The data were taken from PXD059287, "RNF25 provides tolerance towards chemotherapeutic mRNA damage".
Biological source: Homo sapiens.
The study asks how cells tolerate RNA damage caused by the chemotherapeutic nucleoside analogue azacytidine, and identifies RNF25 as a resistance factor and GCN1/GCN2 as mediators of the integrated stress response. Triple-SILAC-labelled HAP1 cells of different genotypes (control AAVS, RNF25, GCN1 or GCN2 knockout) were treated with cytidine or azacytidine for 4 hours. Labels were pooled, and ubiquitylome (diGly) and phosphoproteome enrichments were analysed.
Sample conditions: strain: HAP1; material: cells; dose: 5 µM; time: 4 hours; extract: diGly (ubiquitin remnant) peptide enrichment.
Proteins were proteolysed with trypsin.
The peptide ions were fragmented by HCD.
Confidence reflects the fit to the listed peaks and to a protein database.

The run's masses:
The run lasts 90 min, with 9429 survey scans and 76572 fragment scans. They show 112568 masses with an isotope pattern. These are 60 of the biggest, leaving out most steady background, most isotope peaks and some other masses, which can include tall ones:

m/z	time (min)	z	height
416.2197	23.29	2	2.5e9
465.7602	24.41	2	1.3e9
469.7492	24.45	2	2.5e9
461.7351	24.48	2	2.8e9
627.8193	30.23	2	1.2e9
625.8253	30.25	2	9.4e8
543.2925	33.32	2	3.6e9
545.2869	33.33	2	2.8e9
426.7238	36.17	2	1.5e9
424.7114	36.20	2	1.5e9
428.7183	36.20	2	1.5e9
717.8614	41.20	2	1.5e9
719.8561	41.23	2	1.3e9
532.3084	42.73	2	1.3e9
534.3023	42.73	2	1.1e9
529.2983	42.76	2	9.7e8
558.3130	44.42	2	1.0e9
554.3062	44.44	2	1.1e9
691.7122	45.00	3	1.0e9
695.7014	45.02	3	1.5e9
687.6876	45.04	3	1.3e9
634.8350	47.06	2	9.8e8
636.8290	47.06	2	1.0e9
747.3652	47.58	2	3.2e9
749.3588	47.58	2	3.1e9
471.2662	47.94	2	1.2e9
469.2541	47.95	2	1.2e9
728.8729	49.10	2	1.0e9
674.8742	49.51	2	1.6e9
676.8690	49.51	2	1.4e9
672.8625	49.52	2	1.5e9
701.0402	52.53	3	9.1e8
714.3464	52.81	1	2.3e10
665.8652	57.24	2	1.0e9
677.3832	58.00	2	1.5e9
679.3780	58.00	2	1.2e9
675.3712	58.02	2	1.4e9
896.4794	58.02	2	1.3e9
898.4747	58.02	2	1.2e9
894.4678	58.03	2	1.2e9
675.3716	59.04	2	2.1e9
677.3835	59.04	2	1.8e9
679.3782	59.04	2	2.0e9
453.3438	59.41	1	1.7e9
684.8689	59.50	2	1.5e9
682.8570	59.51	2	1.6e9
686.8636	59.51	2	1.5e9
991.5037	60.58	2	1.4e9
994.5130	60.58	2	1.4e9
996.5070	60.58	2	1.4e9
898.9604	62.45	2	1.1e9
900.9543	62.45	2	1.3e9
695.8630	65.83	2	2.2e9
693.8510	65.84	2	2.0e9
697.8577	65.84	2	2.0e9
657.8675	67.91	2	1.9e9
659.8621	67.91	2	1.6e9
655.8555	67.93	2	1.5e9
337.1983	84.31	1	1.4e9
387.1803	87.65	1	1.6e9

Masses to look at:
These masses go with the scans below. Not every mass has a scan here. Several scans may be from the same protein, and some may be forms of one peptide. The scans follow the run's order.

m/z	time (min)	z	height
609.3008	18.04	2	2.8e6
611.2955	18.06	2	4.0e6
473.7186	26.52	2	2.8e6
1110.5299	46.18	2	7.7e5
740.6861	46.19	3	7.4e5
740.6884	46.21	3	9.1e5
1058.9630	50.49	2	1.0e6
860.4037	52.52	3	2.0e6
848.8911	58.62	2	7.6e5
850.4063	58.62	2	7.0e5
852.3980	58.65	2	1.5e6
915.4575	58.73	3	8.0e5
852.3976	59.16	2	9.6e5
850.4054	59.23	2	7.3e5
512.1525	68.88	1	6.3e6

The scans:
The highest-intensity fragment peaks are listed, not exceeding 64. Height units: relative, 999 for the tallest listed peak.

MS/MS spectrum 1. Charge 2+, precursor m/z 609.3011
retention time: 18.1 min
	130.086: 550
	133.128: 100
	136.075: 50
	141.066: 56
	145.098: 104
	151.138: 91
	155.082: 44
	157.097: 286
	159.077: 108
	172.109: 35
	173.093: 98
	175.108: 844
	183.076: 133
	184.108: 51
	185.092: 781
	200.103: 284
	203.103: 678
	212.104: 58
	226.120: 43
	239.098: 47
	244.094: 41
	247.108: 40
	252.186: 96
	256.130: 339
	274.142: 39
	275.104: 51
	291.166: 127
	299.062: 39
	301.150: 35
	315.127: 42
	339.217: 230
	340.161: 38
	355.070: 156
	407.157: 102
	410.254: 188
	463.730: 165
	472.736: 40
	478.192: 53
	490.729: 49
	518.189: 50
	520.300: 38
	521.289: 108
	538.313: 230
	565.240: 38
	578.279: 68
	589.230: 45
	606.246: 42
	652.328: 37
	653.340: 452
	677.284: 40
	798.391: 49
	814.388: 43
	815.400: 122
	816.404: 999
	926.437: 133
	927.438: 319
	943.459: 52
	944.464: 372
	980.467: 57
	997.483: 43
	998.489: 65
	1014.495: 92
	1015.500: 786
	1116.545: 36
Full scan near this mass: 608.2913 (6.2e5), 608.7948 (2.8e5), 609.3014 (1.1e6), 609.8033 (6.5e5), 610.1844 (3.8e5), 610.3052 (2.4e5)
Marked peaks: 151.138 y1+, 252.186 y2+, 339.217 y3+, 410.254 y4+, 538.313 y5+, 653.340 y6+, 816.404 y7+, 944.464 y8+, 472.736 y8++, 1015.500 y9+, 1116.545 y10+, 203.103 b2+, 274.142 b3+, 133.128 y1-H2O+, 520.300 y5-H2O+, 521.289 y5-NH3+, 798.391 y7-H2O+, 927.438 y8-NH3+, 463.730 y8-H2O++, 997.483 y9-H2O+, 185.092 b2-H2O+, 256.130 b3-H2O+, 175.108 a2+, 141.066 int(AS-H2O), 145.098 int(TA-CO), 155.082 int(TA-H2O), 159.077 int(AS), 172.109 int(AQ-CO), 173.093 int(TA), 200.103 int(AQ), 244.094 int(DQ), 301.150 int(TAQ), 407.157 int(QYD), 478.192 int(AQYD), 136.075 imm. Y
Plausible peptides:
- TTAQYDQASTK[Label:2H(4)] | 99%
Protein: Centromere protein F (CENPF, P49454)

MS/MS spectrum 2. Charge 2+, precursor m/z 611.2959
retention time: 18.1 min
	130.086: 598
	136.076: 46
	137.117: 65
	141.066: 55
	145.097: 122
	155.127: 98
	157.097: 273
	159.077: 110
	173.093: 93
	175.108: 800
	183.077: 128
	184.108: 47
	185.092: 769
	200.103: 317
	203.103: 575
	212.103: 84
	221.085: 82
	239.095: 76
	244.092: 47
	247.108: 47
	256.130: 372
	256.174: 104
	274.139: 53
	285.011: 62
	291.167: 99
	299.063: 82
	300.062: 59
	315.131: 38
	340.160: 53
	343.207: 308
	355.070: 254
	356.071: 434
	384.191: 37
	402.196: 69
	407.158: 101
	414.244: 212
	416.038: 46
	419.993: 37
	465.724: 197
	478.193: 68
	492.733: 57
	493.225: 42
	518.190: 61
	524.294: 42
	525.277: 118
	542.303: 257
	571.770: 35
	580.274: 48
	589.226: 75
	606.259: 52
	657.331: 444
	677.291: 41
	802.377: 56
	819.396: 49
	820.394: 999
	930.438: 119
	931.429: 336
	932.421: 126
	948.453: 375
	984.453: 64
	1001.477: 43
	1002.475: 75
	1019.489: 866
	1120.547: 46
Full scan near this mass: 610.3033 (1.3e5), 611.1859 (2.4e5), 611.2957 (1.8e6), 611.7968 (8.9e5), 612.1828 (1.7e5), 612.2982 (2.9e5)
Compared with scan 1, the neutral mass is about 3.99 Da heavier. The peaks in common include scan 1's b2+ and b3+. Moved by the same mass: that scan's y1+ to 155.127, y2+ to 256.174, y3+ to 343.207, y4+ to 414.244, y5+ to 542.303.
Marked peaks: 155.127 y1+, 256.174 y2+, 343.207 y3+, 414.244 y4+, 542.303 y5+, 657.331 y6+, 820.394 y7+, 948.453 y8+, 1019.489 y9+, 1120.547 y10+, 203.103 b2+, 274.139 b3+, 402.196 b4+, 137.117 y1-H2O+, 524.294 y5-H2O+, 525.277 y5-NH3+, 802.377 y7-H2O+, 930.438 y8-H2O+, 931.429 y8-NH3+, 465.724 y8-H2O++, 1001.477 y9-H2O+, 185.092 b2-H2O+, 256.130 b3-H2O+, 384.191 b4-H2O+, 175.108 a2+, 141.066 int(AS-H2O), 145.097 int(TA-CO), 159.077 int(AS), 173.093 int(TA), 200.103 int(AQ), 244.092 int(DQ), 315.131 int(DQA), 407.158 int(QYD), 478.193 int(AQYD), 136.076 imm. Y
Plausible peptides:
- TTAQYDQASTK[Label:13C(6)15N(2)] | 99%
Protein: Centromere protein F (CENPF, P49454)

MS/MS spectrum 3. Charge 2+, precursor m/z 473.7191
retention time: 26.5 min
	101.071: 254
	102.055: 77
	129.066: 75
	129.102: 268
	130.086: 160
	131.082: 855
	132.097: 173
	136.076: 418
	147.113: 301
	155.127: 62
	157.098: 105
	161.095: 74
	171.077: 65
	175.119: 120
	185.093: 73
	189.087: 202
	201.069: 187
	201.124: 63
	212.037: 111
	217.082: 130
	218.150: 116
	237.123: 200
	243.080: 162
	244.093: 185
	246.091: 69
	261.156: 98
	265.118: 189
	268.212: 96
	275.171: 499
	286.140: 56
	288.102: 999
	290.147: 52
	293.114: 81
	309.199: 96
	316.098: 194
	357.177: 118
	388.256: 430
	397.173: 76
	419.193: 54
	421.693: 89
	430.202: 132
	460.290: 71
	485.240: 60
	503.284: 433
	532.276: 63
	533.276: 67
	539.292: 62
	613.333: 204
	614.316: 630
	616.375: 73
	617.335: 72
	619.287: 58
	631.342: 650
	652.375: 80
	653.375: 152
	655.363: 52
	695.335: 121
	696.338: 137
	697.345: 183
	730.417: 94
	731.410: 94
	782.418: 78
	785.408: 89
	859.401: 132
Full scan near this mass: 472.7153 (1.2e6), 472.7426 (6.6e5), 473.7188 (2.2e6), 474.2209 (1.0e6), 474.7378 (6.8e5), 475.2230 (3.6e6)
Marked peaks: 147.113 y1+, 275.171 y2+, 388.256 y3+, 503.284 y4+, 243.080 b2+, 129.102 y1-H2O+, 130.086 y1-NH3+, 101.071 imm. Q
Plausible peptides:
- [Gln->pyro-Glu]-QMNSDLQK | 98%
Protein: Centromere protein F (CENPF, P49454)

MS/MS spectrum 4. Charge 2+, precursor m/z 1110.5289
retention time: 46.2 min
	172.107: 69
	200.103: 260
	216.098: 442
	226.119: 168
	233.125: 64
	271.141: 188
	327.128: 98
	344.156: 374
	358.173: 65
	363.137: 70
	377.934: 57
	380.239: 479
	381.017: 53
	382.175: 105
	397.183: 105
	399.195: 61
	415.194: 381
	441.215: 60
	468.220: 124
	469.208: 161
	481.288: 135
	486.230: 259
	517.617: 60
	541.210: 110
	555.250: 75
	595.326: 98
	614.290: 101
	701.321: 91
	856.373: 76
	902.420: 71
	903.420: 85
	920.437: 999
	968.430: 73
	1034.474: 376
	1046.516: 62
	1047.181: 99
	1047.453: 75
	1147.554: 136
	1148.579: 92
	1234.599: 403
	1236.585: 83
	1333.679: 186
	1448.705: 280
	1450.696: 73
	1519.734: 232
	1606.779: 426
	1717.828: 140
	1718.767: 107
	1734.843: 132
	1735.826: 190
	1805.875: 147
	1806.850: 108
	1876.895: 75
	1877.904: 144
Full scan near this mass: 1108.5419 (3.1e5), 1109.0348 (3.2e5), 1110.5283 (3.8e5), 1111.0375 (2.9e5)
Marked peaks: 380.239 y3+, 481.288 y4+, 595.326 y5+, 920.437 y7+, 1034.474 y8+, 1147.554 y9+, 1234.599 y10+, 1333.679 y11+, 1448.705 y12+, 1519.734 y13+, 1606.779 y14+, 1734.843 y15+, 1805.875 y16+, 903.420 y16++, 1876.895 y17+, 216.098 b2+, 344.156 b3+, 415.194 b4+, 486.230 b5+, 614.290 b6+, 701.321 b7+, 902.420 y7-H2O+, 1717.828 y15-NH3+, 327.128 b3-NH3+, 397.183 b4-H2O+, 468.220 b5-H2O+, 469.208 b5-NH3+, 968.430 b10-H2O+, 172.107 int(QA-CO), 200.103 int(QA), 226.119 int(PQ), 271.141 int(QAA), 358.173 int(AAQS), 541.210 int(PC[+125.0477]NT), 1877.904 y17+ M+1
Plausible peptides:
- SQQAAQSADVSLNPC[+125.0477]NTPQK[+8.0142] | 90%
Protein: Centromere protein F (CENPF, P49454)

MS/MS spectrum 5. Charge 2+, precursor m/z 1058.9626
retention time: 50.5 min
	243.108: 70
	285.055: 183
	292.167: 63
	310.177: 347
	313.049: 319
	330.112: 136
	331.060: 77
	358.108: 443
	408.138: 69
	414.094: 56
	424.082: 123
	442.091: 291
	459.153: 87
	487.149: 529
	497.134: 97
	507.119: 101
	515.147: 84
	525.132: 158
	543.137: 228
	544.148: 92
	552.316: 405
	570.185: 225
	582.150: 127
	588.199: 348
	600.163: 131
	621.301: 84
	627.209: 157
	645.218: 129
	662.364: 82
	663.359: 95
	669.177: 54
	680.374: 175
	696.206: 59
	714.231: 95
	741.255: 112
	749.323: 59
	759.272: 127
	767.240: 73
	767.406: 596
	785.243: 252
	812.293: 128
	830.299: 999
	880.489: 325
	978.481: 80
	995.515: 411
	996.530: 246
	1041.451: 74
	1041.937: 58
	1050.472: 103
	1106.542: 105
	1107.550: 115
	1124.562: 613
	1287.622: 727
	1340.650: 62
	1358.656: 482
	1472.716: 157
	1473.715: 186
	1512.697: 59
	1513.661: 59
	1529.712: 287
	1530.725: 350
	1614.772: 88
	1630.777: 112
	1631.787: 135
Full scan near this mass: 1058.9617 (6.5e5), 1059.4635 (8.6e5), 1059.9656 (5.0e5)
Marked peaks: 310.177 y2+, 552.316 y3+, 680.374 y4+, 767.406 y5+, 880.489 y6+, 995.515 y7+, 1124.562 y8+, 1287.622 y9+, 1358.656 y10+, 1472.716 y11+, 1529.712 y12+, 1630.777 y13+, 358.108 b2+, 487.149 b3+, 588.199 b4+, 645.218 b5+, 759.272 b6+, 830.299 b7+, 292.167 y2-H2O+, 662.364 y4-H2O+, 978.481 y7-NH3+, 1106.542 y8-H2O+, 1340.650 y10-H2O+, 1512.697 y12-NH3+, 570.185 b4-H2O+, 627.209 b5-H2O+, 741.255 b6-H2O+, 812.293 b7-H2O+, 330.112 a2+, 459.153 a3+, 243.108 int(GNA), 408.138 int(YED), 621.301 int(SQK[+114.0429]Y), 1107.550 y8-H2O+ M+1, 1473.715 y11+ M+1, 1530.725 y12+ M+1, 1631.787 y13+ M+1
Plausible peptides:
- C[+125.0477]EETGNAYEDLSQK[+114.0429]YK | 90%
Protein: Centromere protein F (CENPF, P49454)

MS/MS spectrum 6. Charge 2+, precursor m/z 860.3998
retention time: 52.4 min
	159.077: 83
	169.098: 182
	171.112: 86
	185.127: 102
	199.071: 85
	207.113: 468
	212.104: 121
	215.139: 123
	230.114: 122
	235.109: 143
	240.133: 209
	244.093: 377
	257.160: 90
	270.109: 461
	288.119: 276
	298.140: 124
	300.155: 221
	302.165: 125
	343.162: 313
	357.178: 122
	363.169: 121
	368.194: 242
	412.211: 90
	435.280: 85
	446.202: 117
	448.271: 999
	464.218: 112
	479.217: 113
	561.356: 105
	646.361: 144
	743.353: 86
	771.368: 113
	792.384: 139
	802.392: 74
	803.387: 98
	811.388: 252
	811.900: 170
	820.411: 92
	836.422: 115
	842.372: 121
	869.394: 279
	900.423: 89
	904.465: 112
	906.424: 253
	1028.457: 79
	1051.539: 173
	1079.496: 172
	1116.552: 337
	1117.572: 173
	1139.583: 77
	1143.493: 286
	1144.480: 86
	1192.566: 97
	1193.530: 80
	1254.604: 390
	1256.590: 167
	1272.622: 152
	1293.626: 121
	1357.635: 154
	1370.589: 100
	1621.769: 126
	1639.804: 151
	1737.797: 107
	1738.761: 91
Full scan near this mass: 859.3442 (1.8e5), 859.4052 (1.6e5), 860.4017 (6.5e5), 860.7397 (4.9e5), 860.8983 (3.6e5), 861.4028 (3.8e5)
Marked peaks: 302.165 y2+, 771.368 y5+, 900.423 y6+, 1028.457 y7+, 1143.493 y8+, 1256.590 y9+, 1357.635 y10+, 743.353 y11++, 235.109 b2+, 363.169 b3+, 464.218 b4+, 412.211 y3-H2O+, 1079.496 y8-CH4SO+, 1293.626 y10-CH4SO+, 446.202 b4-H2O+, 802.392 b7-H2O+, 207.113 a2+
Plausible peptides:
- SFQTLDQEC[+125.0477]IQM[+15.9949]K[+8.0142] | 90%
Protein: Centromere protein F (CENPF, P49454)

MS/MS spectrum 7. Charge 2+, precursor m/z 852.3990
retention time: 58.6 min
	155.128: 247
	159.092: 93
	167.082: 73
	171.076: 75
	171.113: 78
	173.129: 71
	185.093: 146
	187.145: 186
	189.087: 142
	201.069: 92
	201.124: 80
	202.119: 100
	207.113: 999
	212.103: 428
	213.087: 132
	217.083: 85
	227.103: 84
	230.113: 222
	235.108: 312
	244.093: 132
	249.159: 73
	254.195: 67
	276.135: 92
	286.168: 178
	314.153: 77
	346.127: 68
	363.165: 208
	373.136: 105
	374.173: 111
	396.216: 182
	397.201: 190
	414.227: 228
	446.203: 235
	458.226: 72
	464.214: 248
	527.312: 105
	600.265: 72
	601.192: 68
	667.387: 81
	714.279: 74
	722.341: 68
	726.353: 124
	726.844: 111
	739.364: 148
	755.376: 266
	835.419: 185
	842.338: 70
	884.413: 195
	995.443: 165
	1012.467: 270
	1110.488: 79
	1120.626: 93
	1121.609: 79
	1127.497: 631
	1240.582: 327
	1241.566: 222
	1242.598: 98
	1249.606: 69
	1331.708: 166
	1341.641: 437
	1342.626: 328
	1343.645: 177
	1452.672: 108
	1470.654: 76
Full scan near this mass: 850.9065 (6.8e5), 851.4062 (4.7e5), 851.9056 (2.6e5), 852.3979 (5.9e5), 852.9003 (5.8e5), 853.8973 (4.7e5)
Compared with scan 6, the neutral mass is about 16.00 Da lighter. Shared peaks include scan 6's b2+, b3+ and b4+. Moved by the same mass: scan 6's y2+ to 286.168, y5+ to 755.376, y6+ to 884.413, y7+ to 1012.467, y8+ to 1127.497.
Marked peaks: 155.128 y1+, 286.168 y2+, 414.227 y3+, 527.312 y4+, 755.376 y5+, 884.413 y6+, 1012.467 y7+, 1127.497 y8+, 1240.582 y9+, 1341.641 y10+, 235.108 b2+, 363.165 b3+, 464.214 b4+, 396.216 y3-H2O+, 397.201 y3-NH3+, 995.443 y7-NH3+, 1110.488 y8-NH3+, 1452.672 y11-NH3+, 726.353 y11-H2O++, 726.844 y11-NH3++, 446.203 b4-H2O+, 207.113 a2+, 202.119 int(QT-CO), 212.103 int(QT-H2O), 230.113 int(QT), 244.093 int(DQ), 276.135 int(FQ), 373.136 int(DQE), 458.226 int(QTLD), 601.192 int(DQEC[+125.0477])
Plausible peptides:
- SFQTLDQEC[+125.0477]IQMK[+8.0142] | 90%
Protein: Centromere protein F (CENPF, P49454)

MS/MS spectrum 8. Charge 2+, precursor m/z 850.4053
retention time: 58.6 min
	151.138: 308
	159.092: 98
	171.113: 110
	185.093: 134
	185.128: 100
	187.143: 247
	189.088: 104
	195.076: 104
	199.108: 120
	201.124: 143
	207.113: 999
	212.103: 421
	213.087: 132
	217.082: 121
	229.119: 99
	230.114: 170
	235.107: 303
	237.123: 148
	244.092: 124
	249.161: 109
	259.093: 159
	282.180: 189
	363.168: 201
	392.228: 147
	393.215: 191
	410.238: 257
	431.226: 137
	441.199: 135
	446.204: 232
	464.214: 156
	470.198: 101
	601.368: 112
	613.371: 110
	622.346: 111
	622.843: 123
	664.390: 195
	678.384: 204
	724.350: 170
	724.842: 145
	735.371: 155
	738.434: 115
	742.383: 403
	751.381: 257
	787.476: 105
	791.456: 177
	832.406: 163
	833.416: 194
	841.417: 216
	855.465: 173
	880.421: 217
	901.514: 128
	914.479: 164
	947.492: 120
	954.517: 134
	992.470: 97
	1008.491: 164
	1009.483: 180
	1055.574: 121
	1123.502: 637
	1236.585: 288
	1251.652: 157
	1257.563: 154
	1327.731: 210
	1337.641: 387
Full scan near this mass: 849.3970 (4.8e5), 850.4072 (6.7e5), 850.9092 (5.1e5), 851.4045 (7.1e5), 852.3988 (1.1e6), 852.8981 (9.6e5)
Compared with scan 7, this peptide measures about 3.99 Da lighter. Shared peaks include that scan's b2+, b3+ and b4+. Moved by the same mass: that scan's y1+ to 151.138, y2+ to 282.180, y3+ to 410.238, y5+ to 751.381, y6+ to 880.421.
Marked peaks: 151.138 y1+, 282.180 y2+, 410.238 y3+, 751.381 y5+, 880.421 y6+, 1008.491 y7+, 1123.502 y8+, 1236.585 y9+, 1337.641 y10+, 235.107 b2+, 363.168 b3+, 464.214 b4+, 392.228 y3-H2O+, 393.215 y3-NH3+, 724.350 y11-H2O++, 724.842 y11-NH3++, 446.204 b4-H2O+, 207.113 a2+, 201.124 int(LD-CO), 212.103 int(QT-H2O), 229.119 int(LD), 230.114 int(QT), 244.092 int(DQ)
Plausible peptides:
- SFQTLDQEC[+125.0477]IQMK[+4.0251] | 90%
Protein: Centromere protein F (CENPF, P49454)

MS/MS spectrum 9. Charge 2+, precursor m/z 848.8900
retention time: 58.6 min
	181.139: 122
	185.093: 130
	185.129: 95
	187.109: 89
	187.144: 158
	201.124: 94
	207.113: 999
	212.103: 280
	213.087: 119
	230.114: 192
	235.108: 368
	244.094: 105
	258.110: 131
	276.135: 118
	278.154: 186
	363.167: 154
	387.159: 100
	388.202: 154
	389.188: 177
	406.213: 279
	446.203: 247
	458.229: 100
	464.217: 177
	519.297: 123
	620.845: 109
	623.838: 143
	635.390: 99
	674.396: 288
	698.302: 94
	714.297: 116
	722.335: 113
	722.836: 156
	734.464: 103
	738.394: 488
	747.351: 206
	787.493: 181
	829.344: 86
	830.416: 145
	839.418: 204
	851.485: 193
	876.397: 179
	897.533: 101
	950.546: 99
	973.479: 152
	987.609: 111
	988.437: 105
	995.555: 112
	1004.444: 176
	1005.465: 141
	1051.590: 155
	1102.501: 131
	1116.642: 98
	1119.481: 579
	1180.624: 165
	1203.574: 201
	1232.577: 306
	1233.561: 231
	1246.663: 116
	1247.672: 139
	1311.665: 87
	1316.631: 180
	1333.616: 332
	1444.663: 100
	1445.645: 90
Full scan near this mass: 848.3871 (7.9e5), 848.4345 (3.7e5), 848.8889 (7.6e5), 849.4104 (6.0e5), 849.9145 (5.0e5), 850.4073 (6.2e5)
Marked peaks: 278.154 y2+, 406.213 y3+, 519.297 y4+, 747.351 y5+, 876.397 y6+, 1119.481 y8+, 1232.577 y9+, 1333.616 y10+, 235.108 b2+, 363.167 b3+, 464.217 b4+, 388.202 y3-H2O+, 389.188 y3-NH3+, 722.335 y11-H2O++, 446.203 b4-H2O+, 207.113 a2+, 212.103 int(QT-H2O), 230.114 int(QT), 244.094 int(DQ), 258.110 int(QE), 276.135 int(FQ), 458.229 int(QTLD), 722.836 y11-H2O++ M+1
Plausible peptides:
- SFQTLDQEC[+125.0477]IQMK picked at isotope +1 | 90%
Protein: Centromere protein F (CENPF, P49454)

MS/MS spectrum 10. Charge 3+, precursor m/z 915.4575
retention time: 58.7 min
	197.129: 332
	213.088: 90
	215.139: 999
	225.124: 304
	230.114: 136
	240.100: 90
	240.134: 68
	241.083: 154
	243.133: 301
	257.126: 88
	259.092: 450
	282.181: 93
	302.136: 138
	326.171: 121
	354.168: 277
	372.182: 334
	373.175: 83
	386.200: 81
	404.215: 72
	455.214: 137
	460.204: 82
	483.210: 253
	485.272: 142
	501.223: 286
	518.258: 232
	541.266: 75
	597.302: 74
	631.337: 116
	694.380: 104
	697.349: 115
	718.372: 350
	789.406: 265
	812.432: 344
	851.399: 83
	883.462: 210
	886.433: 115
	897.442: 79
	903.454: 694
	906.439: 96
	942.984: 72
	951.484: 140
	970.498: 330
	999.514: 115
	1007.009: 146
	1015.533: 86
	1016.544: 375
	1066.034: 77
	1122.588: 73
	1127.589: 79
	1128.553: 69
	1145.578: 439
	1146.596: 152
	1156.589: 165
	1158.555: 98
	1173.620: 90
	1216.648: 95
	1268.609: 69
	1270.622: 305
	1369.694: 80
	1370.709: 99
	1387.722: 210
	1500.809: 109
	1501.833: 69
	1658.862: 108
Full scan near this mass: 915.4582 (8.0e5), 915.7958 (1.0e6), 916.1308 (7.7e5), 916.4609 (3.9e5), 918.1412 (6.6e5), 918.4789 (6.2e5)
Marked peaks: 404.215 y3+, 518.258 y4+, 631.337 y5+, 718.372 y6+, 789.406 y7+, 903.454 y8+, 1016.544 y9+, 1145.578 y10+, 1387.722 y11+, 1500.809 y12+, 1658.862 y14+, 951.484 y16++, 1066.034 y18++, 1122.588 y19++, 243.133 b2+, 372.182 b3+, 501.223 b4+, 386.200 y3-H2O+, 886.433 y8-NH3+, 999.514 y9-NH3+, 1127.589 y10-H2O+, 1128.553 y10-NH3+, 1369.694 y11-H2O+, 1370.709 y11-NH3+, 942.984 y16-NH3++, 1007.009 y17-NH3++, 225.124 b2-H2O+, 354.168 b3-H2O+, 483.210 b4-H2O+, 697.349 b6-H2O+, 215.139 a2+, 230.114 int(TQ), 241.083 int(EE-H2O), 259.092 int(EE), 485.272 int(LK[GG]E)
Plausible peptides:
- EIEELTQENGTLK[GG]EINASLNQEK | 99%
Protein: Centromere protein F (CENPF, P49454)

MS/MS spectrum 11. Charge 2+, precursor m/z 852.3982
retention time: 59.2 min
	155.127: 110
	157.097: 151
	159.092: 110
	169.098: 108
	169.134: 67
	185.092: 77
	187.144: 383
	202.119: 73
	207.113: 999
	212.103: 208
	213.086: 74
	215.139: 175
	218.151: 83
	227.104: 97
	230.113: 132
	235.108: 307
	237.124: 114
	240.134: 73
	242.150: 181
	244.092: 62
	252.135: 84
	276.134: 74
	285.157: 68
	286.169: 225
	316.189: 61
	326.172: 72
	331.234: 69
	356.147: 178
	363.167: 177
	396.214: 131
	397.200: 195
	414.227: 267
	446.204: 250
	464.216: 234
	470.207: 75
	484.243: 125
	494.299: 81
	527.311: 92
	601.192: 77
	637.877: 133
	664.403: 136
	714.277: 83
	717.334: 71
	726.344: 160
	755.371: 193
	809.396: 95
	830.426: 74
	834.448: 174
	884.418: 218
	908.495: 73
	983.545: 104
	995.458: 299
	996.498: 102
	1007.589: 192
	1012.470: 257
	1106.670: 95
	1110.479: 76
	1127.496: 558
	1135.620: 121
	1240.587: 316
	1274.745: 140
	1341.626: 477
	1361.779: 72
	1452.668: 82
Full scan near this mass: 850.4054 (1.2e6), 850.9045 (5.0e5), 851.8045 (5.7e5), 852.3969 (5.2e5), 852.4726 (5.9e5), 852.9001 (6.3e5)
Same precursor as scan 7. Recurring here: scan 7's y3+, y4+, y5+, y6+, y7+, y8+, y9+ and y10+.
Marked peaks: 155.127 y1+, 286.169 y2+, 414.227 y3+, 527.311 y4+, 755.371 y5+, 884.418 y6+, 1012.470 y7+, 1127.496 y8+, 1240.587 y9+, 1341.626 y10+, 235.108 b2+, 363.167 b3+, 464.216 b4+, 396.214 y3-H2O+, 397.200 y3-NH3+, 1110.479 y8-NH3+, 1452.668 y11-NH3+, 726.344 y11-H2O++, 446.204 b4-H2O+, 207.113 a2+, 187.144 int(TL-CO), 202.119 int(QT-CO), 212.103 int(QT-H2O), 215.139 int(TL), 230.113 int(QT), 242.150 int(IQ), 244.092 int(DQ), 276.134 int(FQ), 470.207 int(C[+125.0477]IQ), 601.192 int(DQEC[+125.0477])
Plausible peptides:
- SFQTLDQEC[+125.0477]IQMK[+8.0142] | 90%
Protein: Centromere protein F (CENPF, P49454)

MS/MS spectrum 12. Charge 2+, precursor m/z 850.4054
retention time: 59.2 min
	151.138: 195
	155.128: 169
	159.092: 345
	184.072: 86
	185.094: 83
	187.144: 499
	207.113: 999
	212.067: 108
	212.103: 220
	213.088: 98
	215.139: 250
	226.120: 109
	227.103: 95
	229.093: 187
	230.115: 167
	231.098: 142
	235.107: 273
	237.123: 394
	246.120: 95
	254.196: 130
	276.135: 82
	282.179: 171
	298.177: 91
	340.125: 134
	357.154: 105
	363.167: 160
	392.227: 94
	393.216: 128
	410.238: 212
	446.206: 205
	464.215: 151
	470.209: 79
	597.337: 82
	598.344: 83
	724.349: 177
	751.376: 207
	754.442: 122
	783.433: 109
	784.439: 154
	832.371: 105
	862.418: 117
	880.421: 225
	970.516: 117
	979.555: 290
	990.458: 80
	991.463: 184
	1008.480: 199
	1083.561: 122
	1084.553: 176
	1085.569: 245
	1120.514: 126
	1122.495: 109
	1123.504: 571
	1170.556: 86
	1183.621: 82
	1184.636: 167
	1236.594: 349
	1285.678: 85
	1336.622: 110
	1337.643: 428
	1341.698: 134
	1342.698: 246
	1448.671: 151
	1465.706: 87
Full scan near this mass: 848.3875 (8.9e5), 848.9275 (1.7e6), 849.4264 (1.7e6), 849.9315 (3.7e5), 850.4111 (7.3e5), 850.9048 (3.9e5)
Same precursor as scan 8. The peaks in common include that scan's y2+, y3+, y5+, y6+, y7+, y8+, y9+ and y10+.
Marked peaks: 151.138 y1+, 282.179 y2+, 410.238 y3+, 751.376 y5+, 880.421 y6+, 1008.480 y7+, 1123.504 y8+, 1236.594 y9+, 1337.643 y10+, 1465.706 y11+, 235.107 b2+, 363.167 b3+, 464.215 b4+, 392.227 y3-H2O+, 393.216 y3-NH3+, 862.418 y6-H2O+, 991.463 y7-NH3+, 1448.671 y11-NH3+, 724.349 y11-H2O++, 446.206 b4-H2O+, 207.113 a2+, 187.144 int(TL-CO), 212.103 int(QT-H2O), 215.139 int(TL), 230.115 int(QT), 276.135 int(FQ), 470.209 int(C[+125.0477]IQ)
Plausible peptides:
- SFQTLDQEC[+125.0477]IQMK[+4.0251] | 90%
Protein: Centromere protein F (CENPF, P49454)

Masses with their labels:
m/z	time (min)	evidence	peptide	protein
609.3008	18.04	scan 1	TTAQYDQASTK[Label:2H(4)]	CENPF
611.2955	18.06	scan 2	TTAQYDQASTK[Label:13C(6)15N(2)]	CENPF
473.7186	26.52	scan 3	[Gln->pyro-Glu]-QMNSDLQK	CENPF
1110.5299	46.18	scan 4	SQQAAQSADVSLNPC[+125.0477]NTPQK[+8.0142]	CENPF
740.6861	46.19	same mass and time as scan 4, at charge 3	SQQAAQSADVSLNPC[+125.0477]NTPQK[+8.0142]	CENPF
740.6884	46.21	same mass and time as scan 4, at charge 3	SQQAAQSADVSLNPC[+125.0477]NTPQK[+8.0142]	CENPF
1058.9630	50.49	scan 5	C[+125.0477]EETGNAYEDLSQK[+114.0429]YK	CENPF
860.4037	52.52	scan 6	SFQTLDQEC[+125.0477]IQM[+15.9949]K[+8.0142]	CENPF
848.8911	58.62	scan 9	SFQTLDQEC[+125.0477]IQMK picked at isotope +1	CENPF
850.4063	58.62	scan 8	SFQTLDQEC[+125.0477]IQMK[+4.0251]	CENPF
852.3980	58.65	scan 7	SFQTLDQEC[+125.0477]IQMK[+8.0142]	CENPF
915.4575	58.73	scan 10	EIEELTQENGTLK[GG]EINASLNQEK	CENPF
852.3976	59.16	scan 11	SFQTLDQEC[+125.0477]IQMK[+8.0142]	CENPF
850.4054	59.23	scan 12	SFQTLDQEC[+125.0477]IQMK[+4.0251]	CENPF
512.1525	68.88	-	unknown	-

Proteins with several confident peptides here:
- Scans 1, 2, 3, 4, 5, 6, 7, 8, 9, 10, 11 and 12: 6 peptides of Centromere protein F (CENPF, P49454). These scans cover residues 128-147, 346-356, 406-418, 844-851, 968-990 and 1029-1044 of its 3114 residues.